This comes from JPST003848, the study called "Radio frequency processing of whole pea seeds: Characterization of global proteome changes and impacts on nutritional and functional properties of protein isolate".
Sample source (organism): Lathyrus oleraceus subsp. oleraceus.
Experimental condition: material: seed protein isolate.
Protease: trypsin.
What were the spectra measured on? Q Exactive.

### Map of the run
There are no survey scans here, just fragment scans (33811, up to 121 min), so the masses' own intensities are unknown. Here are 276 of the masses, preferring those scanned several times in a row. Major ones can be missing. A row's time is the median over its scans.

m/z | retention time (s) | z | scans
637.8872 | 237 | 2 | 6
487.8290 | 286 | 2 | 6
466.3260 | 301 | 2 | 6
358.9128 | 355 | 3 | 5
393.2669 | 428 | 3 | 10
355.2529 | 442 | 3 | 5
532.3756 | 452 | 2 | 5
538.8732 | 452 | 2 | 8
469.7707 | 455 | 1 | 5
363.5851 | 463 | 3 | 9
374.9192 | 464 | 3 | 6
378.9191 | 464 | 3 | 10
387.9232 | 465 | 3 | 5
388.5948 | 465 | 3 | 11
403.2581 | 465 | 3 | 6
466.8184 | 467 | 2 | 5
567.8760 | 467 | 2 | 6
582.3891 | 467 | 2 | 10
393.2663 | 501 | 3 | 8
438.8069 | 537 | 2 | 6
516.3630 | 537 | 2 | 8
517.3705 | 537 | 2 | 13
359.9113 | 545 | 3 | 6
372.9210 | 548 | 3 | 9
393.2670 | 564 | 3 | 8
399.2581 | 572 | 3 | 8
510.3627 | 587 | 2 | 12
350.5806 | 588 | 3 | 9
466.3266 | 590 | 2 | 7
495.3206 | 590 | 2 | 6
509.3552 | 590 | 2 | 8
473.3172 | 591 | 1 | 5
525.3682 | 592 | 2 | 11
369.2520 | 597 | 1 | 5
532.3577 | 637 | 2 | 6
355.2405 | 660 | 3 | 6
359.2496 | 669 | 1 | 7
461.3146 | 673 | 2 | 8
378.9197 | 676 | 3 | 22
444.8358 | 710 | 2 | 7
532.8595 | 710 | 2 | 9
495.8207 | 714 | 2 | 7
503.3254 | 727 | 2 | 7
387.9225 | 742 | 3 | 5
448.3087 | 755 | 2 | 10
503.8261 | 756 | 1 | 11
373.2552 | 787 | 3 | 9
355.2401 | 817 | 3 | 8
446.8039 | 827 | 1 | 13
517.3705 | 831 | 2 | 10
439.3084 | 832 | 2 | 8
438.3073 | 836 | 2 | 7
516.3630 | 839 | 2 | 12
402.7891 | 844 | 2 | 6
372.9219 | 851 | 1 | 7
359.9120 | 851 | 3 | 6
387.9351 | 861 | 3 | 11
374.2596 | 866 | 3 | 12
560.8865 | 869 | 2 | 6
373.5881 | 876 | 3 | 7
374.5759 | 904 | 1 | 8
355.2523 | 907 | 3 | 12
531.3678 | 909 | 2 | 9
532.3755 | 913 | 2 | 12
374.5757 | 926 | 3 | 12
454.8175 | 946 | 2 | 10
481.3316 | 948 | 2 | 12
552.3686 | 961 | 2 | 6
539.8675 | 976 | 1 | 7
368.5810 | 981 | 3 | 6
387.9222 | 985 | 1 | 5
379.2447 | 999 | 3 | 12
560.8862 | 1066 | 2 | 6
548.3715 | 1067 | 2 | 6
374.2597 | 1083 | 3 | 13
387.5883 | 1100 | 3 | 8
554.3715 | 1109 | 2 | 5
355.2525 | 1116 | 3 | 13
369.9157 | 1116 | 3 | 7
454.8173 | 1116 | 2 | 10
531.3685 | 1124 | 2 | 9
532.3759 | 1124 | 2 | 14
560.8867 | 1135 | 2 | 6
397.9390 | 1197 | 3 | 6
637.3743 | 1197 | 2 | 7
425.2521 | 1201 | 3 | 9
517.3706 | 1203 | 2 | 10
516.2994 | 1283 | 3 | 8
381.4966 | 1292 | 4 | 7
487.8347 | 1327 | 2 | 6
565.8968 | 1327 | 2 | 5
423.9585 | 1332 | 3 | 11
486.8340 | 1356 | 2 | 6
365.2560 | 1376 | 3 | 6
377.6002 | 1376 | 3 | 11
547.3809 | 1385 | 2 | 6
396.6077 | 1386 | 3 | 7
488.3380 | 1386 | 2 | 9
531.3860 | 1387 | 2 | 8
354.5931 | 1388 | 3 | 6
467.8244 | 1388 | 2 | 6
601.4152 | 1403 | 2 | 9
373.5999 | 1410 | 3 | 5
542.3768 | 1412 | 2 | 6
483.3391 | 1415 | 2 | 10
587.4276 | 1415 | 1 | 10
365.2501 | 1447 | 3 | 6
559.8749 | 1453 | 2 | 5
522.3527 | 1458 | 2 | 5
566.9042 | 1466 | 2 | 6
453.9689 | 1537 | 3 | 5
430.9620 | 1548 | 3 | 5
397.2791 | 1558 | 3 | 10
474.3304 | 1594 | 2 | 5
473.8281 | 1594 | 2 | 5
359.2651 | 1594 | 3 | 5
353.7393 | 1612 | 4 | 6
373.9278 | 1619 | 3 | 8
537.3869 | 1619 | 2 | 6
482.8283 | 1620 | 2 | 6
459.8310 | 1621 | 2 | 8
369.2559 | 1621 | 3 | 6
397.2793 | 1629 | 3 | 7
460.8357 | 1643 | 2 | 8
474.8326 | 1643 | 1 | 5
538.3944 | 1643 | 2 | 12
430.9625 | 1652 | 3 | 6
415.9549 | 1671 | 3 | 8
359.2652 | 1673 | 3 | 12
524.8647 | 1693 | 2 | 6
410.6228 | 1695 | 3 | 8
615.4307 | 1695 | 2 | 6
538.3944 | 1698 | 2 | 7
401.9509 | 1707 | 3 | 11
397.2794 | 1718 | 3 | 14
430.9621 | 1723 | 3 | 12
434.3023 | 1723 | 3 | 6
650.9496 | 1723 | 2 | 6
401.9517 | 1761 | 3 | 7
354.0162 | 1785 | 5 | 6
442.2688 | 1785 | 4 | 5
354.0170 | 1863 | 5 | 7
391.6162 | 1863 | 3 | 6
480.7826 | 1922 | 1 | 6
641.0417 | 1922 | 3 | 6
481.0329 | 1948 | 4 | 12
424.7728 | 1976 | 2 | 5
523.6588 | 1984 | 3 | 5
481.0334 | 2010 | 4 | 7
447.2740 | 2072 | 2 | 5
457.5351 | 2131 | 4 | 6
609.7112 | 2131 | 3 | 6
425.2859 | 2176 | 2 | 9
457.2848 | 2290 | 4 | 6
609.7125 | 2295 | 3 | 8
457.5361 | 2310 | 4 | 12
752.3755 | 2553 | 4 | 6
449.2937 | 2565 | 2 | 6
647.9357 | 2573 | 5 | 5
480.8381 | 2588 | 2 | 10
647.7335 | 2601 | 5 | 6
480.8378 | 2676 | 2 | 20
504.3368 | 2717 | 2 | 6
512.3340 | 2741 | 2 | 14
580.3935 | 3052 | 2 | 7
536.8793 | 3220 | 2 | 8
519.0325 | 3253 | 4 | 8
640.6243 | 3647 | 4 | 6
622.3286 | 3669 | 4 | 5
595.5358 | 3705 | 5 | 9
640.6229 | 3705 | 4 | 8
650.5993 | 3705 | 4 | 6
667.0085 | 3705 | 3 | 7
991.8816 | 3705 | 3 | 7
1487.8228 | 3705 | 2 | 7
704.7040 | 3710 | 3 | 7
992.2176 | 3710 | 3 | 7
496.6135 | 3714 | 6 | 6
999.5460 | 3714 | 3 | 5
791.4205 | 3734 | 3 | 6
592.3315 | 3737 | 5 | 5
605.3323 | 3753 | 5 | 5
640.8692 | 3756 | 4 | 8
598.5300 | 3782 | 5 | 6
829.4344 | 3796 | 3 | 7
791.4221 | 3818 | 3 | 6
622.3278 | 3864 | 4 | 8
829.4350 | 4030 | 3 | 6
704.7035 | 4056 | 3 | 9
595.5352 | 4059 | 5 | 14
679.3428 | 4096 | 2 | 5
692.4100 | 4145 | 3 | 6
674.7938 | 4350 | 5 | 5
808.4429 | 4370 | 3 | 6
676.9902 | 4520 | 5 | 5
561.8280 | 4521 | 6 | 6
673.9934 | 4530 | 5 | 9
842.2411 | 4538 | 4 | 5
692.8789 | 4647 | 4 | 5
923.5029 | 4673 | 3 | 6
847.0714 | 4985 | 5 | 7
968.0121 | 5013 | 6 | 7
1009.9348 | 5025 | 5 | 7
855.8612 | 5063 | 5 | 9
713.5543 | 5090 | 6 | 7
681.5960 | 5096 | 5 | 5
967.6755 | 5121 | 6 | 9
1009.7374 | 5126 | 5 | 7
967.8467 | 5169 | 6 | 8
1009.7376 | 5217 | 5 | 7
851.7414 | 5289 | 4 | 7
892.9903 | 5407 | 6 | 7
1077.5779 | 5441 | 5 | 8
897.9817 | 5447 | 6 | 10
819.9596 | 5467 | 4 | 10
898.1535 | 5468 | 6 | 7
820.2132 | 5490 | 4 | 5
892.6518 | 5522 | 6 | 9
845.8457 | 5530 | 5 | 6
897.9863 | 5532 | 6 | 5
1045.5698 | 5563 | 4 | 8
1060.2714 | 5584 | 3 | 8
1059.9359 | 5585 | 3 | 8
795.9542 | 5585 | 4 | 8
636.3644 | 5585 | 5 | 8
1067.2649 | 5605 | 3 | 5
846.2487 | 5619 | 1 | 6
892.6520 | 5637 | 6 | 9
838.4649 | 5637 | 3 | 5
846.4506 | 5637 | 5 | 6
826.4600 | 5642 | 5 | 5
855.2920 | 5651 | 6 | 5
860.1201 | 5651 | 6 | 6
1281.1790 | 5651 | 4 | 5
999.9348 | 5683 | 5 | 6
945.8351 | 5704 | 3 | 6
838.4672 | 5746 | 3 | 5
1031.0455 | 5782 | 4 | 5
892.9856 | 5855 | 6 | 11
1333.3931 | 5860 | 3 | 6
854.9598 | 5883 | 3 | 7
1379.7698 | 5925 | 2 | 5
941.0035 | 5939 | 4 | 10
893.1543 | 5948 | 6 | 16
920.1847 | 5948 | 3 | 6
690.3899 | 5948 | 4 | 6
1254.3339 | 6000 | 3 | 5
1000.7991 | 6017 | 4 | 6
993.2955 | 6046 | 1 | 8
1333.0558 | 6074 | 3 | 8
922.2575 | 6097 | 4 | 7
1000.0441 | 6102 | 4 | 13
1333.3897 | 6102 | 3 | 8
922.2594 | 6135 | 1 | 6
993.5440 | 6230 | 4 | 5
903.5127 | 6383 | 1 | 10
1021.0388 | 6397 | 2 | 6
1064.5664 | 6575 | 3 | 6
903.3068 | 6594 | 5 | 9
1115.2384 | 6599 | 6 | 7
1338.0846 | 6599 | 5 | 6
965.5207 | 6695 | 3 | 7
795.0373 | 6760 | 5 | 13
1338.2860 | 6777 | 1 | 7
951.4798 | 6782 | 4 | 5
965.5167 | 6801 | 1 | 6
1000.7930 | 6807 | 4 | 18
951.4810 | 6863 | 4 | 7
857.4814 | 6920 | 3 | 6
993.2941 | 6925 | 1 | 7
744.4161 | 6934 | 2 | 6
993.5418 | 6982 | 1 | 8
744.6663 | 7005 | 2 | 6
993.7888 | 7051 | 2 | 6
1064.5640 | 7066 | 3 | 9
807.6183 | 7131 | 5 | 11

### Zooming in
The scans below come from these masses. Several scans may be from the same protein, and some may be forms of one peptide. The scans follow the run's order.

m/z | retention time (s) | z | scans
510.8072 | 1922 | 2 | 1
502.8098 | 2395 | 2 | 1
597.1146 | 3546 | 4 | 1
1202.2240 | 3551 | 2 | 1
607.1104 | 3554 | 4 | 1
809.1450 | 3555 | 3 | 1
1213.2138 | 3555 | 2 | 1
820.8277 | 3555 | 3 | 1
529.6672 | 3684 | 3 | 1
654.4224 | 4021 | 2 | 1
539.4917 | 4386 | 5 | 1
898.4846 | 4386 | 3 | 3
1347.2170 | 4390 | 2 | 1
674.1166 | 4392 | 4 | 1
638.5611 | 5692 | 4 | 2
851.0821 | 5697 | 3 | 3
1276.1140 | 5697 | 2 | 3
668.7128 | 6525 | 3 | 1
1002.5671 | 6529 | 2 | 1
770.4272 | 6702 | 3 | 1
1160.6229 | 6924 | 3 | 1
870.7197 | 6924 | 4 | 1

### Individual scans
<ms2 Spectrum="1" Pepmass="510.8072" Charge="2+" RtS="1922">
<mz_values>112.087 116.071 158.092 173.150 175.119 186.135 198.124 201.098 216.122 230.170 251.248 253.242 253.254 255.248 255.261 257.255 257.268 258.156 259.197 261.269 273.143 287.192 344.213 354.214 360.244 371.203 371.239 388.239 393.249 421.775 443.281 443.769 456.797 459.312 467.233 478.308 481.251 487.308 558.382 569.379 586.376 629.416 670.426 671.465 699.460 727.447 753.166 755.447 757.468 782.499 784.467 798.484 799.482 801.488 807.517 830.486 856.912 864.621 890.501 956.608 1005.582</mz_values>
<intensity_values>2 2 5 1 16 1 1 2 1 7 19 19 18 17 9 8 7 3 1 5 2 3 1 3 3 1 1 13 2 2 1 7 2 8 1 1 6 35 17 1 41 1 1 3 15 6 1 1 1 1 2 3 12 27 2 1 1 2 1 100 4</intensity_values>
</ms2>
Interpreted peaks: y1 +R = 175.119, b1 +[TMT6plex]-G = 287.192, b2 +T = 388.239, b3 +V = 487.308, b4 +V = 586.376, b5 +L = 699.460, y1-NH3 = 158.092, y2-CH4SO = 258.156, y3-CH4SO = 371.239, y5-CH4SO = 569.379, y6-CH4SO = 670.426, b6-CH4SO = 782.499, a1 = 259.197, a2 = 360.244, a3 = 459.312, a4 = 558.382, a5 = 671.465, imm R-NH3 = 112.087, cleaved tag = 230.170
Interpretation: [TMT6plex]-GTVVLM[Oxidation]R - 0.98
Source protein: Seed linoleate 9S-lipoxygenase-3 (LOX1.3, P09918) (or a close relative)

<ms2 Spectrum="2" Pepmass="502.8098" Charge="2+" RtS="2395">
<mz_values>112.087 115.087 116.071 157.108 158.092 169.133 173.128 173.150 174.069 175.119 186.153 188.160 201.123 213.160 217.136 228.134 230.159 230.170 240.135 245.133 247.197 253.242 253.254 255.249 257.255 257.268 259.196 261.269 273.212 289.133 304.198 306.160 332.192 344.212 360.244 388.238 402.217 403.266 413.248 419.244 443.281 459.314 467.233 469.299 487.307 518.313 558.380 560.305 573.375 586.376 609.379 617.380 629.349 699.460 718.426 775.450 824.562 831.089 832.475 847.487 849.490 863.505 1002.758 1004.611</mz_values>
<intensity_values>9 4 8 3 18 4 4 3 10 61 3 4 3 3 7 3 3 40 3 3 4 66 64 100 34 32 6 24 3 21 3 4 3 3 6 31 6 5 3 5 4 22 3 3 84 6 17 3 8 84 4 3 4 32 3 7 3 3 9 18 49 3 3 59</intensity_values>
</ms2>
Relative to scan 1, the neutral mass is about 15.99 Da lighter. Recurring here: that scan's b2, b3, b4, b5 and y1.
Interpreted peaks: y1 +R = 175.119, y2 +M = 306.160, y3 +L = 419.244, y4 +V = 518.313, y5 +V = 617.380, y6 +T = 718.426, b2 +[TMT6plex]-GT = 388.238, b3 +V = 487.307, b4 +V = 586.376, b5 +L = 699.460, y1-H2O = 157.108, y1-NH3 = 158.092, y2-NH3 = 289.133, y3-NH3 = 402.217, b3-H2O = 469.299, a1 = 259.196, a2 = 360.244, a3 = 459.314, a4 = 558.380, precursor = 1004.611, imm R-NH3 = 112.087, cleaved tag = 230.170
Interpretation: [TMT6plex]-GTVVLMR - 0.99
Source protein: Seed linoleate 9S-lipoxygenase-3 (LOX1.3, P09918) (or a close relative)

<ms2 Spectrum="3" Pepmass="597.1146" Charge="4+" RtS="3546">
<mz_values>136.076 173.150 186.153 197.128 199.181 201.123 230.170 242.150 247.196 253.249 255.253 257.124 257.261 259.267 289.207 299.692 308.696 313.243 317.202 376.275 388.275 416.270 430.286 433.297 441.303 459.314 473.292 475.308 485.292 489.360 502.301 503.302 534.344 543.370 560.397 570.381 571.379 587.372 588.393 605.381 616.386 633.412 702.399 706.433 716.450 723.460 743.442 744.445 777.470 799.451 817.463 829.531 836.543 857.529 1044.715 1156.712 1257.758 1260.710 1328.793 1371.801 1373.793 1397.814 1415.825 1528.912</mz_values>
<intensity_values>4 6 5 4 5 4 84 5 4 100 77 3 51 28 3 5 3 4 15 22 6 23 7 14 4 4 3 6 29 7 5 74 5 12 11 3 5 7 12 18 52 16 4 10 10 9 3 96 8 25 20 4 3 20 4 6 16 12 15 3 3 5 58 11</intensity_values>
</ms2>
Interpreted peaks: y1 +K[TMT6plex] = 376.275, y2 +G = 433.297, y3 +T = 534.344, y4 +A = 605.381, y5 +D[Dehydrated] = 702.399, y6 +P = 799.451, y7 +K[TMT6plex] = 1156.712, y8 +T = 1257.758, y9 +A = 1328.793, y10 +S = 1415.825, y11 +I = 1528.912, b1 +[TMT6plex]-S = 317.202, b2 +V = 416.270, b3 +S = 503.302, b4 +L = 616.386, b5 +Q = 744.445, b6 +L = 857.529, y4-H2O = 587.372, y10-H2O = 1397.814, b3-H2O = 485.292, a1 = 289.207, a2 = 388.275, a3 = 475.308, a4 = 588.393, a5 = 716.450, a6 = 829.531, int SL = 201.123, int LQ = 242.150, int TK[TMT6plex]-H2O = 441.303, int TK[TMT6plex] = 459.314, cleaved tag = 230.170
Interpretation: [TMT6plex]-SVSLQLISATK[TMT6plex]PD[Dehydrated]ATGK[TMT6plex] - 0.65 / [TMT6plex]-SVSLQLISAT[Dehydrated]K[TMT6plex]PDATGK[TMT6plex] - 0.20
The peaks do not settle the modification site.
Source protein: Seed linoleate 9S-lipoxygenase-3 (LOX1.3, P09918)

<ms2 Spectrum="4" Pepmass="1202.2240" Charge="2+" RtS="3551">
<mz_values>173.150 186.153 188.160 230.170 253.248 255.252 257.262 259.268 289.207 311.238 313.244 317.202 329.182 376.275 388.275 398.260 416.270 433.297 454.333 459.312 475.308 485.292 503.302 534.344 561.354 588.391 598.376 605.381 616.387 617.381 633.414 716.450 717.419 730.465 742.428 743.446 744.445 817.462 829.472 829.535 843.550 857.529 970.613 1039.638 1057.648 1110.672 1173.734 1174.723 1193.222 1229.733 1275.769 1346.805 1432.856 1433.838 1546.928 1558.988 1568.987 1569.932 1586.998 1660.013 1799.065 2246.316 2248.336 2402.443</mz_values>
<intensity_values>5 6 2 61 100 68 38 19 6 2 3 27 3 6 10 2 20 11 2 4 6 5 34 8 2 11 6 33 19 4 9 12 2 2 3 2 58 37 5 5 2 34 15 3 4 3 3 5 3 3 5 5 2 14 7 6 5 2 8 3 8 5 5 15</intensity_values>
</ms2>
Interpreted peaks: y1 +K[TMT6plex] = 376.275, y2 +G = 433.297, y3 +T = 534.344, y4 +A = 605.381, y6 +PD = 817.462, y7 +K[TMT6plex] = 1174.723, y8 +T = 1275.769, y9 +A = 1346.805, y10 +S = 1433.838, y10(2+) = 717.419, y11 +I = 1546.928, y12 +L = 1660.013, b1 +[TMT6plex]-S = 317.202, b2 +V = 416.270, b3 +S = 503.302, b4 +L = 616.387, b5 +Q = 744.445, b6 +L = 857.529, b7 +I = 970.613, b8 +S = 1057.648, b10 +AT = 1229.733, b11 +K[TMT6plex] = 1586.998, b13 +PD = 1799.065, b2-H2O = 398.260, b3-H2O = 485.292, b4-H2O = 598.376, b8-H2O = 1039.638, b9-H2O = 1110.672, b11-H2O = 1568.987, a1 = 289.207, a2 = 388.275, a3 = 475.308, a4 = 588.391, a5 = 716.450, a6 = 829.535, a11 = 1558.988, precursor-H2O(2+) = 1193.222, int SLQ = 329.182, int TK[TMT6plex] = 459.312, int SATK[TMT6plex] = 617.381, cleaved tag = 230.170
Interpretation: [TMT6plex]-SVSLQLISATK[TMT6plex]PDATGK[TMT6plex] - 0.99
Source protein: Seed linoleate 9S-lipoxygenase-3 (LOX1.3, P09918)

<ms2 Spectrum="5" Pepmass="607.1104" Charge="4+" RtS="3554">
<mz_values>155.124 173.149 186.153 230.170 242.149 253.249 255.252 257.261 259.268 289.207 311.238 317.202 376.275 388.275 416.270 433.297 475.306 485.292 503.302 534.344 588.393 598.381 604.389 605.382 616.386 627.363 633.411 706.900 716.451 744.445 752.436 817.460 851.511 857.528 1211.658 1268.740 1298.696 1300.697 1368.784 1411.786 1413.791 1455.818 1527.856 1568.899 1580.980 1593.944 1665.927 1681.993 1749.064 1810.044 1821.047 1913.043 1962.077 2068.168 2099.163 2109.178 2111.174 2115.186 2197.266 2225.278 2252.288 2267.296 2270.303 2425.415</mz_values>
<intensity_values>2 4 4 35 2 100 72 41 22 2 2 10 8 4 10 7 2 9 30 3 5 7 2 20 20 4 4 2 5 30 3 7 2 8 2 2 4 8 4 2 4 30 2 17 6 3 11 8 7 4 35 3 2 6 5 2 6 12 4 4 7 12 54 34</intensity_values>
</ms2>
Relative to scan 4, this peptide measures about 21.98 Da heavier. Recurring here: scan 4's b3, b4, b5, b6, y1, y2, y3 and y4. Shifted by that mass: that scan's b13 to 1821.047, y9 to 1368.784, y10 to 1455.818, y11 to 1568.899, y12 to 1681.993.
Interpreted peaks: y1 +K[TMT6plex] = 376.275, y2 +G = 433.297, y3 +T = 534.344, y4 +A = 605.382, y9 = 1368.784, y10 +S = 1455.818, y11 +I = 1568.899, y12 +L = 1681.993, y13 +Q = 1810.044, b1 +[TMT6plex]-S = 317.202, b2 +V = 416.270, b3 +S = 503.302, b4 +L = 616.386, b5 +Q = 744.445, b6 +L = 857.528, b13 = 1821.047, b3-H2O = 485.292, b4-H2O = 598.381, a1 = 289.207, a2 = 388.275, a3 = 475.306, a4 = 588.393, a5 = 716.451, precursor = 2425.415, cleaved tag = 230.170
Interpretation: [TMT6plex]-SVSLQLISATK[TMT6plex]PDATGK[TMT6plex], carrying a sodium ion in place of a proton (+21.982 Da) at an undetermined site - 0.90
Source protein: Seed linoleate 9S-lipoxygenase-3 (LOX1.3, P09918)

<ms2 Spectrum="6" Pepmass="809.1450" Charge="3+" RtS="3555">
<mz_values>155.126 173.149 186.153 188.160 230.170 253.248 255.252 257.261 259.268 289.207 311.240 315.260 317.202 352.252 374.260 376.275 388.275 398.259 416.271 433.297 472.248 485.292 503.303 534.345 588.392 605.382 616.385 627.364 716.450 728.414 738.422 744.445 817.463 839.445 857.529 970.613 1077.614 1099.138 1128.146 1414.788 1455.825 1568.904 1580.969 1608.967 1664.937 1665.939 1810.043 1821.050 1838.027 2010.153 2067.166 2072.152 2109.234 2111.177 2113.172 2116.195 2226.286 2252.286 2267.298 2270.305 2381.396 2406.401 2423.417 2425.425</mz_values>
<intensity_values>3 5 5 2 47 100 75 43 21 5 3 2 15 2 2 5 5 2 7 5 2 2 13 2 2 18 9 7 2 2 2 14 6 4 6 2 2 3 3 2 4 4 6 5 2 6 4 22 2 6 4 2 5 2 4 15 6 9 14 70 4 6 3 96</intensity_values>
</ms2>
The same neutral mass as scan 5, at another charge and at about the same time. Shared peaks include scan 5's b13, y1, y2, y3, y4, y10, y11 and y13.
Interpreted peaks: y1 +K[TMT6plex] = 376.275, y2 +G = 433.297, y3 +T = 534.345, y4 +A = 605.382, y6 +PD[Cation:Na] = 839.445, y10 = 1455.825, y10(2+) = 728.414, y11 +I = 1568.904, y13 +QL = 1810.043, y15 +SL = 2010.153, y16 +V = 2109.234, b1 +[TMT6plex]-S = 317.202, b2 +V = 416.271, b3 +S = 503.303, b4 +L = 616.385, b5 +Q = 744.445, b6 +L = 857.529, b7 +I = 970.613, b13 = 1821.050, b2-H2O = 398.259, b3-H2O = 485.292, a1 = 289.207, a2 = 388.275, a4 = 588.392, a5 = 716.450, precursor = 2425.425, cleaved tag = 230.170
Interpretation: [TMT6plex]-SVSLQLISATK[TMT6plex]PDATGK[TMT6plex] + a sodium ion in place of a proton (+21.982 Da) (site open) - 0.90
Source protein: Seed linoleate 9S-lipoxygenase-3 (LOX1.3, P09918)

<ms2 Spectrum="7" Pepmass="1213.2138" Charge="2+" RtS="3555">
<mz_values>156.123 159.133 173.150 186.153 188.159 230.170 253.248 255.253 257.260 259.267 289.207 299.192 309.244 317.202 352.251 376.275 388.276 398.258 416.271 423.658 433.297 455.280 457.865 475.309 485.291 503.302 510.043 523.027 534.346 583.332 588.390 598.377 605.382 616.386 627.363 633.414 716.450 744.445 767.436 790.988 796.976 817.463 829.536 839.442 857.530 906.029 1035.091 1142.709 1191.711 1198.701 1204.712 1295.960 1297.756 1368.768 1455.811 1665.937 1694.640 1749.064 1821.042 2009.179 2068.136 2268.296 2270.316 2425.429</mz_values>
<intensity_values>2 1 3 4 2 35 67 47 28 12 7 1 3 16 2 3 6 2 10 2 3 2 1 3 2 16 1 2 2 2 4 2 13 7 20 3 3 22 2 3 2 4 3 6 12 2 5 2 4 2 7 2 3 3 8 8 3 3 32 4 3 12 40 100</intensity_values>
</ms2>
Same neutral mass as scan 6, in a different charge state and at about the same time. Recurring here: scan 6's b6, b13, y1, y2, y3, y4, y6 and y10.
Interpreted peaks: y1 +K[TMT6plex] = 376.275, y2 +G = 433.297, y3 +T = 534.346, y4 +A = 605.382, y6 +PD[Cation:Na] = 839.442, y8 +TK[TMT6plex] = 1297.756, y10 +SA = 1455.811, b1 +[TMT6plex]-S = 317.202, b2 +V = 416.271, b3 +S = 503.302, b4 +L = 616.386, b5 +Q = 744.445, b6 +L = 857.530, b13 = 1821.042, b2-H2O = 398.258, b3-H2O = 485.291, b4-H2O = 598.377, a1 = 289.207, a2 = 388.276, a3 = 475.309, a4 = 588.390, a5 = 716.450, a6 = 829.536, precursor-NH3(2+) = 1204.712, precursor = 2425.429, cleaved tag = 230.170
Interpretation: [TMT6plex]-SVSLQLISATK[TMT6plex]PDATGK[TMT6plex] and a sodium ion in place of a proton (+21.982 Da), position not fixed by the fragments - 0.90
Source protein: Seed linoleate 9S-lipoxygenase-3 (LOX1.3, P09918)

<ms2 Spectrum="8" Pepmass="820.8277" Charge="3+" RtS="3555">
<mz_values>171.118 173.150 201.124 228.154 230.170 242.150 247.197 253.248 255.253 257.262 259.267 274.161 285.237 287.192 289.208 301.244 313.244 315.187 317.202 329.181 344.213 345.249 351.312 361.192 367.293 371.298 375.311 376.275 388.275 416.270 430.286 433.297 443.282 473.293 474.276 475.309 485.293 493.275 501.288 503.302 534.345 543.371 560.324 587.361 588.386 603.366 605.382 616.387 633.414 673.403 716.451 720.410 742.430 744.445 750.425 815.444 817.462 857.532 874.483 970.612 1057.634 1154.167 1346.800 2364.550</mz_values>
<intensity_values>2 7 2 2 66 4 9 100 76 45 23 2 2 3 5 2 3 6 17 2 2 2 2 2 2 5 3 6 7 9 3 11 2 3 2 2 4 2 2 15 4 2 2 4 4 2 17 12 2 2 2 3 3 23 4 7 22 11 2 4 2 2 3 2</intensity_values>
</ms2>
Relative to scan 4, this peptide measures about 57.03 Da heavier. Recurring here: scan 4's b1, b2, b3, b4, b5, b6 and b7. Moved by the same mass: scan 4's y1 to 433.297 (y2 here), y6 to 874.483 (y7 here).
Interpreted peaks: y2 +K[TMT6plex]G = 433.297, y7 = 874.483, b1 +[TMT6plex]-S = 317.202, b2 +V = 416.270, b3 +S = 503.302, b4 +L = 616.387, b5 +Q = 744.445, b6 +L = 857.532, b7 +I = 970.612, y3-NH3 = 473.293, b3-H2O = 485.293, a1 = 289.208, a2 = 388.275, a3 = 475.309, a5 = 716.451, int SLQ = 329.181, cleaved tag = 230.170
Interpretation: [TMT6plex]-SVSLQLISATK[TMT6plex]PDATGK[TMT6plex]G - 0.99
Source protein: Seed linoleate 9S-lipoxygenase-3 (LOX1.3, P09918)

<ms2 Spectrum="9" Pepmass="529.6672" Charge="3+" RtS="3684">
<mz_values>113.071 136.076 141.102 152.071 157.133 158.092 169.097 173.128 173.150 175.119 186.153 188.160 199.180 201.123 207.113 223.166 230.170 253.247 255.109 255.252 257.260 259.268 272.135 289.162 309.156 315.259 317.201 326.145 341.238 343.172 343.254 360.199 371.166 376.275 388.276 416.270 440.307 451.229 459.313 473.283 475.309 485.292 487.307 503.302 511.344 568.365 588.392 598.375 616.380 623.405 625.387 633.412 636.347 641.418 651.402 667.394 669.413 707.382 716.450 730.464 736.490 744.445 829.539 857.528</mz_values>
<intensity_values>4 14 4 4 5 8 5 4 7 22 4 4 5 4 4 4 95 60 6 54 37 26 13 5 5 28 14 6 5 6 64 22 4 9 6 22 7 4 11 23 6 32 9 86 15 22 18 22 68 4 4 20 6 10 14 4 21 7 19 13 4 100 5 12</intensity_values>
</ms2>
Against scan 4, the neutral mass is about 816.45 Da lighter. The peaks in common include that scan's b1, b2, b3, b4, b5, b6 and y1. Moved by the same mass: that scan's y8 to 459.313 (y2 here), y11 to 730.464 (y5 here).
Interpreted peaks: y1 +K[TMT6plex] = 376.275, y2 +T[Dehydrated] = 459.313, y5 +ISA = 730.464, b1 +[TMT6plex]-S = 317.201, b2 +V = 416.270, b3 +S = 503.302, b4 +L = 616.380, b5 +Q = 744.445, b6 +L = 857.528, b3-H2O = 485.292, b4-H2O = 598.375, a2 = 388.276, a3 = 475.309, a4 = 588.392, a5 = 716.450, cleaved tag = 230.170
Interpretation: [TMT6plex]-SVSLQLISAT[Dehydrated]K[TMT6plex] - 0.75 / [TMT6plex]-SVSLQLIS[Dehydrated]ATK[TMT6plex] - 0.15
The peaks do not settle the modification site.
Source protein: Seed linoleate 9S-lipoxygenase-3 (LOX1.3, P09918) (or a close relative)

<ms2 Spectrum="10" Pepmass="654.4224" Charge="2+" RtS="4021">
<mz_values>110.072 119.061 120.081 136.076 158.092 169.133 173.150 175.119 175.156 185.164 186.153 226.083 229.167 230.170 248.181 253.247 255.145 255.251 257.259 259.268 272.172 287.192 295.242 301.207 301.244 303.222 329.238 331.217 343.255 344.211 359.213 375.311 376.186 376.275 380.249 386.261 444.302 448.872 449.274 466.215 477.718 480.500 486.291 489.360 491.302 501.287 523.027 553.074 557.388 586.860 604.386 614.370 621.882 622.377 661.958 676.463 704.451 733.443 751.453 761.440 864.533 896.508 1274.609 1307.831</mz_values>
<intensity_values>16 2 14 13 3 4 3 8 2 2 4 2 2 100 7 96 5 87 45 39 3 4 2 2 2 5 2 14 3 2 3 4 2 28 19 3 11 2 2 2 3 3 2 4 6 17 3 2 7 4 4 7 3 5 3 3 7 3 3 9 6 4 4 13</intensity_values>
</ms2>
Interpreted peaks: y1 +K[TMT6plex] = 376.275, y2 +D = 491.302, y3 +L = 604.386, y4 +F = 751.453, y5 +L = 864.533, b1 +[TMT6plex]-T = 331.217, b2 +L = 444.302, b3 +L = 557.388, b4 +F = 704.451, y4-H2O = 733.443, a1 = 303.222, a4 = 676.463, precursor = 1307.831, imm F = 120.081, cleaved tag = 230.170
Interpretation: [TMT6plex]-TLLFLDK[TMT6plex] - 0.95
Source protein: a variant or close relative of Seed linoleate 9S-lipoxygenase-3 (LOX1.3, P09918)

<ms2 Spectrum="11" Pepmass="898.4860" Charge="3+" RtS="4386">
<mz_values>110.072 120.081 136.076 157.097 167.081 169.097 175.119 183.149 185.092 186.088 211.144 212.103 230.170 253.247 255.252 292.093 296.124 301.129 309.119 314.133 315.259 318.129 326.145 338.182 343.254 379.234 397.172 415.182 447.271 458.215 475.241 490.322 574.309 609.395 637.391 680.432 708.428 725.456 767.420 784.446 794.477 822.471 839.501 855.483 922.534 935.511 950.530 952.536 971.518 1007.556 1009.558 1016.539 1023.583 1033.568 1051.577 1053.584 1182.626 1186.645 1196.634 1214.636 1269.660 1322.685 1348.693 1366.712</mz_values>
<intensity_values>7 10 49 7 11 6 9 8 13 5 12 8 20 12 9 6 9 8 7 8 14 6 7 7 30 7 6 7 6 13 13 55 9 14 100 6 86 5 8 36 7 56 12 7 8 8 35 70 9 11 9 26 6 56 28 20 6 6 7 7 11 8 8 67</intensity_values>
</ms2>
Interpreted peaks: y1 +R = 175.119, y2 +Y = 338.182, y3 +H = 475.241, y4 +V = 574.309, y6 +PL = 784.446, y7 +A = 855.483, y8 +P = 952.536, y9 +T = 1053.584, y10 +E = 1182.626, y11 +S = 1269.660, y12 +P = 1366.712, b1 +[TMT6plex]-I = 343.254, b2 +F = 490.322, b3 +F = 637.391, b4 +A = 708.428, b5 +N = 822.471, b6 +Q = 950.530, b7 +T = 1051.577, b8 +Y = 1214.636, y3-NH3 = 458.215, y6-NH3 = 767.420, y8-NH3 = 935.511, y12-H2O = 1348.693, b7-H2O = 1033.568, b8-H2O = 1196.634, a1 = 315.259, a3 = 609.395, a4 = 680.432, a5 = 794.477, a6 = 922.534, a7 = 1023.583, a8 = 1186.645, int PS-CO = 157.097, int PS-H2O = 167.081, int PA = 169.097, int LP-CO = 183.149, int PS = 185.092, int AN = 186.088, int LP = 211.144, int PSE-H2O = 296.124, int HY = 301.129, int PSE = 314.133, int SET = 318.129, int PAPL = 379.234, int PSET = 415.182, int PLVH = 447.271, imm H = 110.072, imm F = 120.081, imm Y = 136.076, cleaved tag = 230.170
Interpretation: [TMT6plex]-IFFANQTYLPSETPAPLVHYR - 0.99
Source protein: Seed linoleate 9S-lipoxygenase-3 (LOX1.3, P09918)

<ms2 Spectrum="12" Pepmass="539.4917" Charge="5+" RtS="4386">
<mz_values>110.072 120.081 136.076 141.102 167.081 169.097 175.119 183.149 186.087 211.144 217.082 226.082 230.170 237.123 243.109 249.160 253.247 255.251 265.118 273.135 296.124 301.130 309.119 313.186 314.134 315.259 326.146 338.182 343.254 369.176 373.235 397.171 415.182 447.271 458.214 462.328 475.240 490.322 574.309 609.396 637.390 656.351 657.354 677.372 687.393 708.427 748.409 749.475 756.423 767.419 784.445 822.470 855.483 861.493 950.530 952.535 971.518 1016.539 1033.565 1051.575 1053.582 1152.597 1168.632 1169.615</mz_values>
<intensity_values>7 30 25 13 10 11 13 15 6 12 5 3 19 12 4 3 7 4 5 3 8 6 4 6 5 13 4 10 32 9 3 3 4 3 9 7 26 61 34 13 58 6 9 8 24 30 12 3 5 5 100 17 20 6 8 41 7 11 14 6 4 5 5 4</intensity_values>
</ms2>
The same neutral mass as scan 11, in a different charge state and at about the same time. The peaks in common include that scan's y1, y2, y3, y4, y6, y7, y8 and y9.
Interpreted peaks: y1 +R = 175.119, y2 +Y = 338.182, y3 +H = 475.240, y4 +V = 574.309, y5 +L = 687.393, y6 +P = 784.445, y7 +A = 855.483, y8 +P = 952.535, y9 +T = 1053.582, b1 +[TMT6plex]-I = 343.254, b2 +F = 490.322, b3 +F = 637.390, b4 +A = 708.427, b5 +N = 822.470, b6 +Q = 950.530, b7 +T = 1051.575, y3-NH3 = 458.214, y6-NH3 = 767.419, b7-H2O = 1033.565, b19-H2O(2+) = 1169.615, a1 = 315.259, a2 = 462.328, a3 = 609.396, int PA-CO = 141.102, int PA = 169.097, int LP-CO = 183.149, int AN = 186.087, int LP = 211.144, int SE = 217.082, int TY-CO = 237.123, int NQ = 243.109, int TY = 265.118, int HY-CO = 273.135, int PSE-H2O = 296.124, int HY = 301.130, int PSE = 314.134, int PSET = 415.182, int PLVH = 447.271, imm H = 110.072, imm F = 120.081, imm Y = 136.076, cleaved tag = 230.170
Interpretation: [TMT6plex]-IFFANQTYLPSETPAPLVHYR - 0.99
Source protein: Seed linoleate 9S-lipoxygenase-3 (LOX1.3, P09918)

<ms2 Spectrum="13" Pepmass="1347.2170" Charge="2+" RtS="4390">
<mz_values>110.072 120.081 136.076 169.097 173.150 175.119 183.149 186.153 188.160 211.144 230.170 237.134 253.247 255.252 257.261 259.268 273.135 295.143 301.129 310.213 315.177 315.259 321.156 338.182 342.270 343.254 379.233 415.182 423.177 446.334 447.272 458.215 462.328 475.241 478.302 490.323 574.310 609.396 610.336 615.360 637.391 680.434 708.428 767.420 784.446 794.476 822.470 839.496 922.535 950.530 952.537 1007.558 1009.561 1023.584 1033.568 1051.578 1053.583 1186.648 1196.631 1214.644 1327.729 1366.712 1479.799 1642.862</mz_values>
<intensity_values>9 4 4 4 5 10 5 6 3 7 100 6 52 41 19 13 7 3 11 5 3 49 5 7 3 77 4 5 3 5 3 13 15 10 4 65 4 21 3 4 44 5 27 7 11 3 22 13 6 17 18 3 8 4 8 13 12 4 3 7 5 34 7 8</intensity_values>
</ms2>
Same neutral mass as scan 12, in a different charge state and at about the same time. The peaks in common include scan 12's b7, y1, y2, y3, y4, y6, y8 and y9.
Interpreted peaks: y1 +R = 175.119, y2 +Y = 338.182, y3 +H = 475.241, y4 +V = 574.310, y6 +PL = 784.446, y8 +PA = 952.537, y9 +T = 1053.583, y12 +PSE = 1366.712, y13 +L = 1479.799, y14 +Y = 1642.862, b1 +[TMT6plex]-I = 343.254, b2 +F = 490.323, b3 +F = 637.391, b4 +A = 708.428, b5 +N = 822.470, b6 +Q = 950.530, b7 +T = 1051.578, b8 +Y = 1214.644, b9 +L = 1327.729, y2-NH3 = 321.156, y3-NH3 = 458.215, y6-NH3 = 767.420, b7-H2O = 1033.568, b8-H2O = 1196.631, a1 = 315.259, a2 = 462.328, a3 = 609.396, a4 = 680.434, a5 = 794.476, a6 = 922.535, a7 = 1023.584, a8 = 1186.648, int PA = 169.097, int LP-CO = 183.149, int LP = 211.144, int VH = 237.134, int HY-CO = 273.135, int FF = 295.143, int HY = 301.129, int PLV = 310.213, int PAPL = 379.233, int PSET = 415.182, int PLVH = 447.272, int PAPLV = 478.302, int PLVHY = 610.336, int PAPLVH = 615.360, imm H = 110.072, imm F = 120.081, imm Y = 136.076, cleaved tag = 230.170
Interpretation: [TMT6plex]-IFFANQTYLPSETPAPLVHYR - 0.99
Source protein: Seed linoleate 9S-lipoxygenase-3 (LOX1.3, P09918)

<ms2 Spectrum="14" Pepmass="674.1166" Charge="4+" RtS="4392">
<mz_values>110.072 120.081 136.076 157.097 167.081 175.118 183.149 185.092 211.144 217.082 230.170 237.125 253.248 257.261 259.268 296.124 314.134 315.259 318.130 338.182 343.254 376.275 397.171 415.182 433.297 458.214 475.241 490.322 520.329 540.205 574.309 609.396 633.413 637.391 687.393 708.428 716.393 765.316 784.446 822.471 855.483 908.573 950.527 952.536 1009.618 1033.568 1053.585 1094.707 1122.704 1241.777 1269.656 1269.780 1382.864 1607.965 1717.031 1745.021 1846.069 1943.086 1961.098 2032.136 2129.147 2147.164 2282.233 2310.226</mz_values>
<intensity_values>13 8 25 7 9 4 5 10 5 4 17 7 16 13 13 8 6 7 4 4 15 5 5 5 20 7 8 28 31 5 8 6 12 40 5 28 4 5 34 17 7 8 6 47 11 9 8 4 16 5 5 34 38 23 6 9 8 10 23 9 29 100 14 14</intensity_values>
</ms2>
The same neutral mass as scan 11, at another charge and at about the same time. Shared peaks include that scan's y2, y3, y4, y6, y7, y8, y9 and y11.
Interpreted peaks: y1 +R = 175.118, y2 +Y = 338.182, y3 +H = 475.241, y4 +V = 574.309, y5 +L = 687.393, y6 +P = 784.446, y7 +A = 855.483, y8 +P = 952.536, y9 +T = 1053.585, y11 +SE = 1269.656, b1 +[TMT6plex]-I = 343.254, b2 +F = 490.322, b3 +F = 637.391, b4 +A = 708.428, b5 +N = 822.471, b6 +Q = 950.527, y3-NH3 = 458.214, b7-H2O = 1033.568, a1 = 315.259, a3 = 609.396, int PSE-H2O = 296.124, int PSE = 314.134, int SET = 318.130, int PSET = 415.182, imm H = 110.072, imm F = 120.081, imm Y = 136.076, cleaved tag = 230.170
Interpretation: [TMT6plex]-IFFANQTYLPSETPAPLVHYR - 0.99
Source protein: Seed linoleate 9S-lipoxygenase-3 (LOX1.3, P09918)
Probable co-eluting peptide: [TMT6plex]-SK[TMT6plex]PHTIFLPQHTDADYILVVLSGK[TMT6plex] (5+), giving y1 = 376.275, y2 = 433.297, y3 = 520.329, y4 = 633.413, b4 = 908.573, b5 = 1009.618, b6 = 1122.704, b8 = 1382.864, b10 = 1607.965, b11 = 1745.021, b12 = 1846.069, b13 = 1961.098, b14 = 2032.136, b15 = 2147.164, b16 = 2310.226

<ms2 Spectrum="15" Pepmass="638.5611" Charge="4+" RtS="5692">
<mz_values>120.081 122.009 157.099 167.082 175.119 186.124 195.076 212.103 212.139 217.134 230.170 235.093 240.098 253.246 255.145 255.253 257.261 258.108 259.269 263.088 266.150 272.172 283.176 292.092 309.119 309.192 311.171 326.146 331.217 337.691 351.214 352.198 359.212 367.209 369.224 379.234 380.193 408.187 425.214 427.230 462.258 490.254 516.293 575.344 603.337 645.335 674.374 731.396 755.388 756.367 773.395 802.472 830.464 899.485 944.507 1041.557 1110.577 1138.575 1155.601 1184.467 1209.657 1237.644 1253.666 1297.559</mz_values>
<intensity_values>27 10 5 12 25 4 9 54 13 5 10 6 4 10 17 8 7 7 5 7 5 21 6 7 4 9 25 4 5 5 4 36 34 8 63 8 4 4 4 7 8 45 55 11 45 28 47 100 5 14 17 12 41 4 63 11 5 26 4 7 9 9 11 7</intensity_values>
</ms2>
Interpreted peaks: y1 +R = 175.119, y2 +P = 272.172, y3 +P = 369.224, y4 +F = 516.293, y5 +E = 645.335, y6 +Q = 773.395, y9 +C[+45.9877]C[+45.9877]L = 1184.467, y10 +I = 1297.559, b1 +[+229.1629]-E = 359.212, b2 +M = 490.254, b3 +L = 603.337, b4 +A = 674.374, b5 +G = 731.396, b6 +V = 830.464, b7 +N = 944.507, b8 +P = 1041.557, b9 +N = 1155.601, y2-NH3 = 255.145, y3-H2O = 351.214, y3-NH3 = 352.198, y6-H2O = 755.388, y6-NH3 = 756.367, b9-NH3 = 1138.575, b10-NH3 = 1237.644, a1 = 331.217, a2 = 462.258, a3 = 575.344, a6 = 802.472, int GV = 157.099, int NP = 212.103, int IC[+45.9877]-CO = 235.093, int QE-H2O = 240.098, int QE = 258.108, int IC[+45.9877] = 263.088, int VNP = 311.171, int NPN = 326.146, int VNPN = 425.214, imm F = 120.081, cleaved tag = 230.170
Interpretation: [+229.1629]-EMLAGVNPNVIC[+45.9877]C[+45.9877]LQEFPPR - 0.90
Source protein: Seed linoleate 9S-lipoxygenase-3 (LOX1.3, P09918)

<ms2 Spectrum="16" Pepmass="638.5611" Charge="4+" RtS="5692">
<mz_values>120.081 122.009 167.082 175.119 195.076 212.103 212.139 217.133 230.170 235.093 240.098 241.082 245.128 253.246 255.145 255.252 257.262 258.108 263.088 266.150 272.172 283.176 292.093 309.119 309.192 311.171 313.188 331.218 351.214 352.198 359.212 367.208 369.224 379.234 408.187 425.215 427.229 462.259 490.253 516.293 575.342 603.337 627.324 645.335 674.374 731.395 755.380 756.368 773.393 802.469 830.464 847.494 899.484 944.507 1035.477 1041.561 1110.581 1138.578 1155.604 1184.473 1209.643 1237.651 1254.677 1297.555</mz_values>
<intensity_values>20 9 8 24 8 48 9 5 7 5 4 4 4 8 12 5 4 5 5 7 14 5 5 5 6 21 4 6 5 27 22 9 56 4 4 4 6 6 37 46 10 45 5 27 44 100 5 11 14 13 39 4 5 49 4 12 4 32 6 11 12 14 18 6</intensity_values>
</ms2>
Same precursor as scan 15 and at about the same time. Shared peaks include that scan's y1, y2, y3, y4, y5, y6, y9 and y10.
Interpreted peaks: y1 +R = 175.119, y2 +P = 272.172, y3 +P = 369.224, y4 +F = 516.293, y5 +E = 645.335, y6 +Q = 773.393, y8 +C[+45.9877]L = 1035.477, y9 +C[+45.9877] = 1184.473, y10 +I = 1297.555, b1 +[+229.1629]-E = 359.212, b2 +M = 490.253, b3 +L = 603.337, b4 +A = 674.374, b5 +G = 731.395, b6 +V = 830.464, b7 +N = 944.507, b8 +P = 1041.561, b9 +N = 1155.604, b10 +V = 1254.677, y2-NH3 = 255.145, y3-H2O = 351.214, y3-NH3 = 352.198, y5-H2O = 627.324, y6-H2O = 755.380, y6-NH3 = 756.368, b9-NH3 = 1138.578, b10-NH3 = 1237.651, a1 = 331.218, a2 = 462.259, a3 = 575.342, a6 = 802.469, int NP = 212.103, int FP-CO = 217.133, int IC[+45.9877]-CO = 235.093, int QE-H2O = 240.098, int FP = 245.128, int QE = 258.108, int IC[+45.9877] = 263.088, int VNP = 311.171, int VNPN = 425.215, imm F = 120.081, cleaved tag = 230.170
Interpretation: [+229.1629]-EMLAGVNPNVIC[+45.9877]C[+45.9877]LQEFPPR - 0.90
Source protein: Seed linoleate 9S-lipoxygenase-3 (LOX1.3, P09918)

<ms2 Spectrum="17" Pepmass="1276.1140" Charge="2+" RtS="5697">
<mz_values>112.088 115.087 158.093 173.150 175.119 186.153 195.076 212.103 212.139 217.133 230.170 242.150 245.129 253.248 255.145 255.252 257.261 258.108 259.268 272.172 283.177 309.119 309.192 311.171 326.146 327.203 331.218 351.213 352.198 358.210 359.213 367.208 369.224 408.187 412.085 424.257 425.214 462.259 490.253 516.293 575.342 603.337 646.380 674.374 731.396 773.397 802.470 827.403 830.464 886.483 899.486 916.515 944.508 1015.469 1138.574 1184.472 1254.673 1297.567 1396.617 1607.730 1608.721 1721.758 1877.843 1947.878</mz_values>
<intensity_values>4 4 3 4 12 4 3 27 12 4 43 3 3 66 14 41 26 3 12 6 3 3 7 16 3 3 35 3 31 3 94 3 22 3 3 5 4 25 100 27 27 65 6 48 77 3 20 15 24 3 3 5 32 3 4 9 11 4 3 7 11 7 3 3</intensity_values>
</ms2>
Same neutral mass as scan 15, at another charge and at about the same time. Shared peaks include that scan's b7, y1, y2, y3, y4, y6, y9 and y10.
Interpreted peaks: y1 +R = 175.119, y2 +P = 272.172, y3 +P = 369.224, y4 +F = 516.293, y6 +QE = 773.397, y7 +L = 886.483, y9 +C[+45.9877]C[+45.9877] = 1184.472, y10 +I = 1297.567, y11 +V = 1396.617, y13 +PN = 1607.730, y14 +N = 1721.758, y16 +GV = 1877.843, b1 +[+229.1629]-E = 359.213, b2 +M = 490.253, b3 +L = 603.337, b4 +A = 674.374, b5 +G = 731.396, b6 +V = 830.464, b7 +N = 944.508, b10 +PNV = 1254.673, y1-NH3 = 158.093, y2-NH3 = 255.145, y3-H2O = 351.213, y3-NH3 = 352.198, b9-NH3 = 1138.574, a1 = 331.218, a2 = 462.259, a3 = 575.342, a4 = 646.380, a6 = 802.470, a7 = 916.515, int NP = 212.103, int LQ = 242.150, int ML = 245.129, int QE = 258.108, int VNP = 311.171, int NPN = 326.146, int NVI = 327.203, int IC[+45.9877]C[+45.9877] = 412.085, int PNVI = 424.257, int VNPN = 425.214, imm R-NH3 = 112.088, cleaved tag = 230.170, y13+i = 1608.721
Interpretation: [+229.1629]-EMLAGVNPNVIC[+45.9877]C[+45.9877]LQEFPPR - 0.90
Source protein: Seed linoleate 9S-lipoxygenase-3 (LOX1.3, P09918)

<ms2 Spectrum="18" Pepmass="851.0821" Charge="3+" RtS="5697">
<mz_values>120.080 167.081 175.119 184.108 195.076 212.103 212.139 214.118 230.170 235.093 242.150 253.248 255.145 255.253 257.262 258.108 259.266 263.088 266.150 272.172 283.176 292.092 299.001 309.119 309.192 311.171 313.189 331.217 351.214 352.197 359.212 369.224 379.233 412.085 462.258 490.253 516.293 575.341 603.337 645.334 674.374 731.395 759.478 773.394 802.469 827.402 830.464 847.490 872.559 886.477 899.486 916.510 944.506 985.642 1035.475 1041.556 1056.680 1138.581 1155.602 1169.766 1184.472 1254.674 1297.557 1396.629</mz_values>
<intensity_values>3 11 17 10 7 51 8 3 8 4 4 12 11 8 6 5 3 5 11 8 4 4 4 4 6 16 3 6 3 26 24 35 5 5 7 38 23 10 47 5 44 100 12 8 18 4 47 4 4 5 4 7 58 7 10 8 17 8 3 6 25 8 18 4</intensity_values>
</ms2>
The same neutral mass as scan 15, in a different charge state and at about the same time. The peaks in common include that scan's y1, y2, y3, y4, y5, y6, y9 and y10.
Interpreted peaks: y1 +R = 175.119, y2 +P = 272.172, y3 +P = 369.224, y4 +F = 516.293, y5 +E = 645.334, y6 +Q = 773.394, y7 +L = 886.477, y8 +C[+45.9877] = 1035.475, y9 +C[+45.9877] = 1184.472, y10 +I = 1297.557, y11 +V = 1396.629, b1 +[+229.1629]-E = 359.212, b2 +M = 490.253, b3 +L = 603.337, b4 +A = 674.374, b5 +G = 731.395, b6 +V = 830.464, b7 +N = 944.506, b8 +P = 1041.556, b9 +N = 1155.602, b10 +V = 1254.674, y2-NH3 = 255.145, y3-H2O = 351.214, y3-NH3 = 352.197, b9-NH3 = 1138.581, a1 = 331.217, a2 = 462.258, a3 = 575.341, a6 = 802.469, a7 = 916.510, int NP-CO = 184.108, int NP = 212.103, int VN = 214.118, int IC[+45.9877]-CO = 235.093, int LQ = 242.150, int QE = 258.108, int IC[+45.9877] = 263.088, int C[+45.9877]C[+45.9877] = 299.001, int VNP = 311.171, int IC[+45.9877]C[+45.9877] = 412.085, imm F = 120.080, cleaved tag = 230.170
Interpretation: [+229.1629]-EMLAGVNPNVIC[+45.9877]C[+45.9877]LQEFPPR - 0.90
Source protein: Seed linoleate 9S-lipoxygenase-3 (LOX1.3, P09918)

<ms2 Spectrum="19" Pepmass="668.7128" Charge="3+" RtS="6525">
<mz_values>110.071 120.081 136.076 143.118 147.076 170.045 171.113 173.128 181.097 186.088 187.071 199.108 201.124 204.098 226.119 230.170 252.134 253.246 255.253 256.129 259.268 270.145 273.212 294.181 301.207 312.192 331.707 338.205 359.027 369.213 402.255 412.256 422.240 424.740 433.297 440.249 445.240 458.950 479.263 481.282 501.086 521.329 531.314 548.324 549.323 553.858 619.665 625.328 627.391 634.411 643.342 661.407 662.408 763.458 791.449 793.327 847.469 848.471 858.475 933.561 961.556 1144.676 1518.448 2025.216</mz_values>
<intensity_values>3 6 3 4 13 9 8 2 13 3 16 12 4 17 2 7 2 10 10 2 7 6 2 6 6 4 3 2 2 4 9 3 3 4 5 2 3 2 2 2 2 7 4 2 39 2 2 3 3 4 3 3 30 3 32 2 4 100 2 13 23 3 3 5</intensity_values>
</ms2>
Interpreted peaks: y1 +Q = 147.076, y2 +G = 204.098, y5 +LGA = 445.240, y7 +PT = 643.342, b1 +[TMT6plex]-A = 301.207, b2 +T = 402.255, b3 +F = 549.323, b4 +L = 662.408, b5 +E = 791.449, b6 +G = 848.471, b7 +I = 961.556, y2-H2O = 186.088, y2-NH3 = 187.071, y7-H2O = 625.328, b3-H2O = 531.314, a1 = 273.212, a3 = 521.329, a4 = 634.411, a5 = 763.458, a7 = 933.561, int GI-CO = 143.118, int GI = 171.113, int IS-CO = 173.128, int PT-H2O = 181.097, int PT = 199.108, int IS = 201.124, int LPT-H2O = 294.181, int LPT = 312.192, int PTLG = 369.213, int PTLGA = 440.249, imm F = 120.081, cleaved tag = 230.170
Interpretation: [TMT6plex]-ATFLEGIISSLPTLGAGQ - 0.99
Source protein: Seed linoleate 9S-lipoxygenase-3 (LOX1.3, P09918)

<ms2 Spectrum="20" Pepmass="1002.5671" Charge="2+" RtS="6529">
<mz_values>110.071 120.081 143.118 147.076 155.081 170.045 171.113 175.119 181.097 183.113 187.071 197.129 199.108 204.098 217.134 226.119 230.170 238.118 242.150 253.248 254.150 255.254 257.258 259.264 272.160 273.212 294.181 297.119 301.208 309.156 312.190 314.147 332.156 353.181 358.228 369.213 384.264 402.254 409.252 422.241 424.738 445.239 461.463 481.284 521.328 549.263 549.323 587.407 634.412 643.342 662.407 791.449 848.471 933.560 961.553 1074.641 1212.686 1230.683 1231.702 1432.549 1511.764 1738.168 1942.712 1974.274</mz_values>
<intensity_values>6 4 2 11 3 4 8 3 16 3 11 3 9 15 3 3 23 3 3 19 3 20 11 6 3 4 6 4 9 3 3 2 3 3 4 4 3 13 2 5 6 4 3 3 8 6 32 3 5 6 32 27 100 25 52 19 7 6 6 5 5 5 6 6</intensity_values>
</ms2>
The same neutral mass as scan 19, at another charge and at about the same time. The peaks in common include scan 19's b4, b5, b6, b7, y1, y2, y5 and y7.
Interpreted peaks: y1 +Q = 147.076, y2 +G = 204.098, y4 +GA = 332.156, y5 +L = 445.239, y7 +PT = 643.342, b1 +[TMT6plex]-A = 301.208, b2 +T = 402.254, b3 +F = 549.323, b4 +L = 662.407, b5 +E = 791.449, b6 +G = 848.471, b7 +I = 961.553, b8 +I = 1074.641, y2-NH3 = 187.071, y4-H2O = 314.147, b10-H2O = 1230.683, a1 = 273.212, a3 = 521.328, a4 = 634.412, a7 = 933.560, int GI-CO = 143.118, int GI = 171.113, int PT-H2O = 181.097, int PT = 199.108, int LGA = 242.150, int TLG-H2O = 254.150, int TLG = 272.160, int LPT-H2O = 294.181, int LPT = 312.190, int PTLG = 369.213, imm F = 120.081, cleaved tag = 230.170
Interpretation: [TMT6plex]-ATFLEGIISSLPTLGAGQ - 0.99
Source protein: Seed linoleate 9S-lipoxygenase-3 (LOX1.3, P09918)

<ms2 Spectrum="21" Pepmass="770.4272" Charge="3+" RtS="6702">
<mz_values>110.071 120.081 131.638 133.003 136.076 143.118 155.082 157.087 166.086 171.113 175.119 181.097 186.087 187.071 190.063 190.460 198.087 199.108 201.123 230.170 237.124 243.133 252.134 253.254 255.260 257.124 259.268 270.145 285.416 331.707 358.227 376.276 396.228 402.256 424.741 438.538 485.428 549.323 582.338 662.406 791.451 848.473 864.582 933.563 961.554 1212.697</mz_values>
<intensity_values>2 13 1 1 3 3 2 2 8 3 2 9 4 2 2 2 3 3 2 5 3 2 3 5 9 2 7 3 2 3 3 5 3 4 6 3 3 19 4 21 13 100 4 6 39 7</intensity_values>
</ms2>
Relative to scan 20, the neutral mass is about 305.14 Da heavier. Recurring here: scan 20's b2, b3, b4, b5, b6 and b7.
Interpreted peaks: y1 +F = 166.086, y2 +A = 237.124, b2 +[TMT6plex]-AT = 402.256, b3 +F = 549.323, b4 +L = 662.406, b5 +E = 791.451, b6 +G = 848.473, b7 +I = 961.554, a7 = 933.563, int GI-CO = 143.118, int GI = 171.113, int PT-H2O = 181.097, int GQ = 186.087, int EG = 187.071, int PT = 199.108, int IS = 201.123, int LE = 243.133, int AGQ = 257.124, imm F = 120.081, cleaved tag = 230.170
Interpretation: [TMT6plex]-ATFLEGIISSLPTLGAGQSAF - 0.90
Source protein: Seed linoleate 9S-lipoxygenase-3 (LOX1.3, P09918)

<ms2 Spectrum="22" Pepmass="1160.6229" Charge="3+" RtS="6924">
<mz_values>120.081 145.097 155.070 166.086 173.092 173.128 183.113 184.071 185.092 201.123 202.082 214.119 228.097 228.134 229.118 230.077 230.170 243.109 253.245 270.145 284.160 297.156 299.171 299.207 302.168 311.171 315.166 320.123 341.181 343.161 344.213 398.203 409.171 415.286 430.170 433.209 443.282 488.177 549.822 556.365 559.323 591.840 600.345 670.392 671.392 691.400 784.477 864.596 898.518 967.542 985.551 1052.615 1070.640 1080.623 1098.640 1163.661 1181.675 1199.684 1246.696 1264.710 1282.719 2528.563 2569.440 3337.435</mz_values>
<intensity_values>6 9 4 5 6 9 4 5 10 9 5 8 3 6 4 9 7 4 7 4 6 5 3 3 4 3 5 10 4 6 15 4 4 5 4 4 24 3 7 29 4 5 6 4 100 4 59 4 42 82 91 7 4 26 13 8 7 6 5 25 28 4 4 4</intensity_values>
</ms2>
Interpreted peaks: y1 +F = 166.086, b1 +[TMT6plex]-N = 344.213, b2 +V = 443.282, b3 +L = 556.365, b4 +D = 671.392, b5 +I = 784.477, b6 +N = 898.518, b7 +S = 985.551, b8 +L = 1098.640, b9 +T = 1199.684, b7-H2O = 967.542, b8-H2O = 1080.623, b9-H2O = 1181.675, b10-H2O = 1282.719, a2 = 415.286, a8 = 1070.640, int TA-CO = 145.097, int TA = 173.092, int SL-CO = 173.128, int SL-H2O = 183.113, int NS-H2O = 184.071, int SL = 201.123, int NS = 202.082, int VGG = 214.119, int IN = 228.134, int LD = 229.118, int DN = 230.077, int GQG = 243.109, int INS-H2O = 297.156, int IGQ = 299.171, int INS = 315.166, int GFD = 320.123, int DIN = 343.161, int GFDI = 433.209, imm F = 120.081, cleaved tag = 230.170
Interpretation: [TMT6plex]-NVLDINSLTTVGGVIGQGFDILGSTVDNLTAF - 0.90
Source protein: Seed linoleate 9S-lipoxygenase-3 (LOX1.3, P09918)

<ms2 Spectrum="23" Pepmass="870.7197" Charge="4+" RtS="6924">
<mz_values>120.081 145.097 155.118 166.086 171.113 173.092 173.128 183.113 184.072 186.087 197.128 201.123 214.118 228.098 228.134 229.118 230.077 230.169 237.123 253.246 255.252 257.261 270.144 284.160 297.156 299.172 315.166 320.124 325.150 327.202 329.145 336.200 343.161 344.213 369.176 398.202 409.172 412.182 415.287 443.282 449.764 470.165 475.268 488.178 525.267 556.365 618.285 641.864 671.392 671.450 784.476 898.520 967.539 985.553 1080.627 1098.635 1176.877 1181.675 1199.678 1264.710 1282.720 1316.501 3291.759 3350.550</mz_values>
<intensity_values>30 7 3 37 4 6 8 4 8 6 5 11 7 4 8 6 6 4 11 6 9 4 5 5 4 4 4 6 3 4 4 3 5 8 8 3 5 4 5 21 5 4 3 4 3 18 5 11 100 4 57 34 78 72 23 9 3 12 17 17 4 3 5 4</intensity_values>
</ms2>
Same neutral mass as scan 22, in a different charge state and at about the same time. Shared peaks include that scan's b3, b4, b5, b6, b7, b8, b9 and y1.
Interpreted peaks: y1 +F = 166.086, y2 +A = 237.123, b1 +[TMT6plex]-N = 344.213, b2 +V = 443.282, b3 +L = 556.365, b4 +D = 671.392, b5 +I = 784.476, b6 +N = 898.520, b7 +S = 985.553, b8 +L = 1098.635, b9 +T = 1199.678, b7-H2O = 967.539, b8-H2O = 1080.627, b9-H2O = 1181.675, b10-H2O = 1282.720, a2 = 415.287, int TA-CO = 145.097, int IG = 171.113, int TA = 173.092, int SL-CO = 173.128, int SL-H2O = 183.113, int GQ = 186.087, int SL = 201.123, int VGG = 214.118, int IN = 228.134, int LD = 229.118, int DN = 230.077, int INS-H2O = 297.156, int IGQ = 299.172, int INS = 315.166, int GFD = 320.124, int GGVI = 327.202, int VDN = 329.145, int DIN = 343.161, imm F = 120.081, cleaved tag = 230.169
Interpretation: [TMT6plex]-NVLDINSLTTVGGVIGQGFDILGSTVDNLTAF - 0.90
Source protein: Seed linoleate 9S-lipoxygenase-3 (LOX1.3, P09918)

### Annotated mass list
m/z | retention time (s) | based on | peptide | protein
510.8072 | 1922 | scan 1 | [TMT6plex]-GTVVLM[Oxidation]R | LOX1.3 (or a close relative)
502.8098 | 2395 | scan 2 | [TMT6plex]-GTVVLMR | LOX1.3 (or a close relative)
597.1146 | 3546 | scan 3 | [TMT6plex]-SVSLQLISATK[TMT6plex]PD[Dehydrated]ATGK[TMT6plex] (site uncertain) | LOX1.3
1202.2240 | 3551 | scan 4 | [TMT6plex]-SVSLQLISATK[TMT6plex]PDATGK[TMT6plex] | LOX1.3
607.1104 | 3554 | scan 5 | [TMT6plex]-SVSLQLISATK[TMT6plex]PDATGK[TMT6plex] + a sodium ion in place of a proton (+21.982 Da) (site open) | LOX1.3
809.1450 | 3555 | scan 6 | [TMT6plex]-SVSLQLISATK[TMT6plex]PDATGK[TMT6plex] + a sodium ion in place of a proton (+21.982 Da) (site open) | LOX1.3
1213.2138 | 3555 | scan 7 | [TMT6plex]-SVSLQLISATK[TMT6plex]PDATGK[TMT6plex] with a sodium ion in place of a proton (+21.982 Da) (unlocalised) | LOX1.3
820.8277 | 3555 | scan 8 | [TMT6plex]-SVSLQLISATK[TMT6plex]PDATGK[TMT6plex]G | LOX1.3
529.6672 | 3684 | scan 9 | [TMT6plex]-SVSLQLISAT[Dehydrated]K[TMT6plex] (site uncertain) | LOX1.3 (or a close relative)
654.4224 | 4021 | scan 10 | [TMT6plex]-TLLFLDK[TMT6plex] | a variant or close relative of LOX1.3
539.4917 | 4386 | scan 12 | [TMT6plex]-IFFANQTYLPSETPAPLVHYR | LOX1.3
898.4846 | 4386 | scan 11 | [TMT6plex]-IFFANQTYLPSETPAPLVHYR | LOX1.3
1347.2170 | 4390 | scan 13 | [TMT6plex]-IFFANQTYLPSETPAPLVHYR | LOX1.3
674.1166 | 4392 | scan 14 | [TMT6plex]-IFFANQTYLPSETPAPLVHYR | LOX1.3
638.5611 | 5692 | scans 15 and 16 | [+229.1629]-EMLAGVNPNVIC[+45.9877]C[+45.9877]LQEFPPR | LOX1.3
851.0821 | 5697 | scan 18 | [+229.1629]-EMLAGVNPNVIC[+45.9877]C[+45.9877]LQEFPPR | LOX1.3
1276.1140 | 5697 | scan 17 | [+229.1629]-EMLAGVNPNVIC[+45.9877]C[+45.9877]LQEFPPR | LOX1.3
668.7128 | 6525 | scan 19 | [TMT6plex]-ATFLEGIISSLPTLGAGQ | LOX1.3
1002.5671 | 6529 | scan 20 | [TMT6plex]-ATFLEGIISSLPTLGAGQ | LOX1.3
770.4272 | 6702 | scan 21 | [TMT6plex]-ATFLEGIISSLPTLGAGQSAF | LOX1.3
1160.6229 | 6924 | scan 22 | [TMT6plex]-NVLDINSLTTVGGVIGQGFDILGSTVDNLTAF | LOX1.3
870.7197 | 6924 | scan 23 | [TMT6plex]-NVLDINSLTTVGGVIGQGFDILGSTVDNLTAF | LOX1.3

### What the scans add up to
- Scans 1, 2, 3, 4, 5, 6, 7, 8, 9, 10, 11, 12, 13, 14, 15, 16, 17, 18, 19, 20, 21, 22 and 23: 10 peptides of Seed linoleate 9S-lipoxygenase-3 (LOX1.3, P09918) or of its close relatives.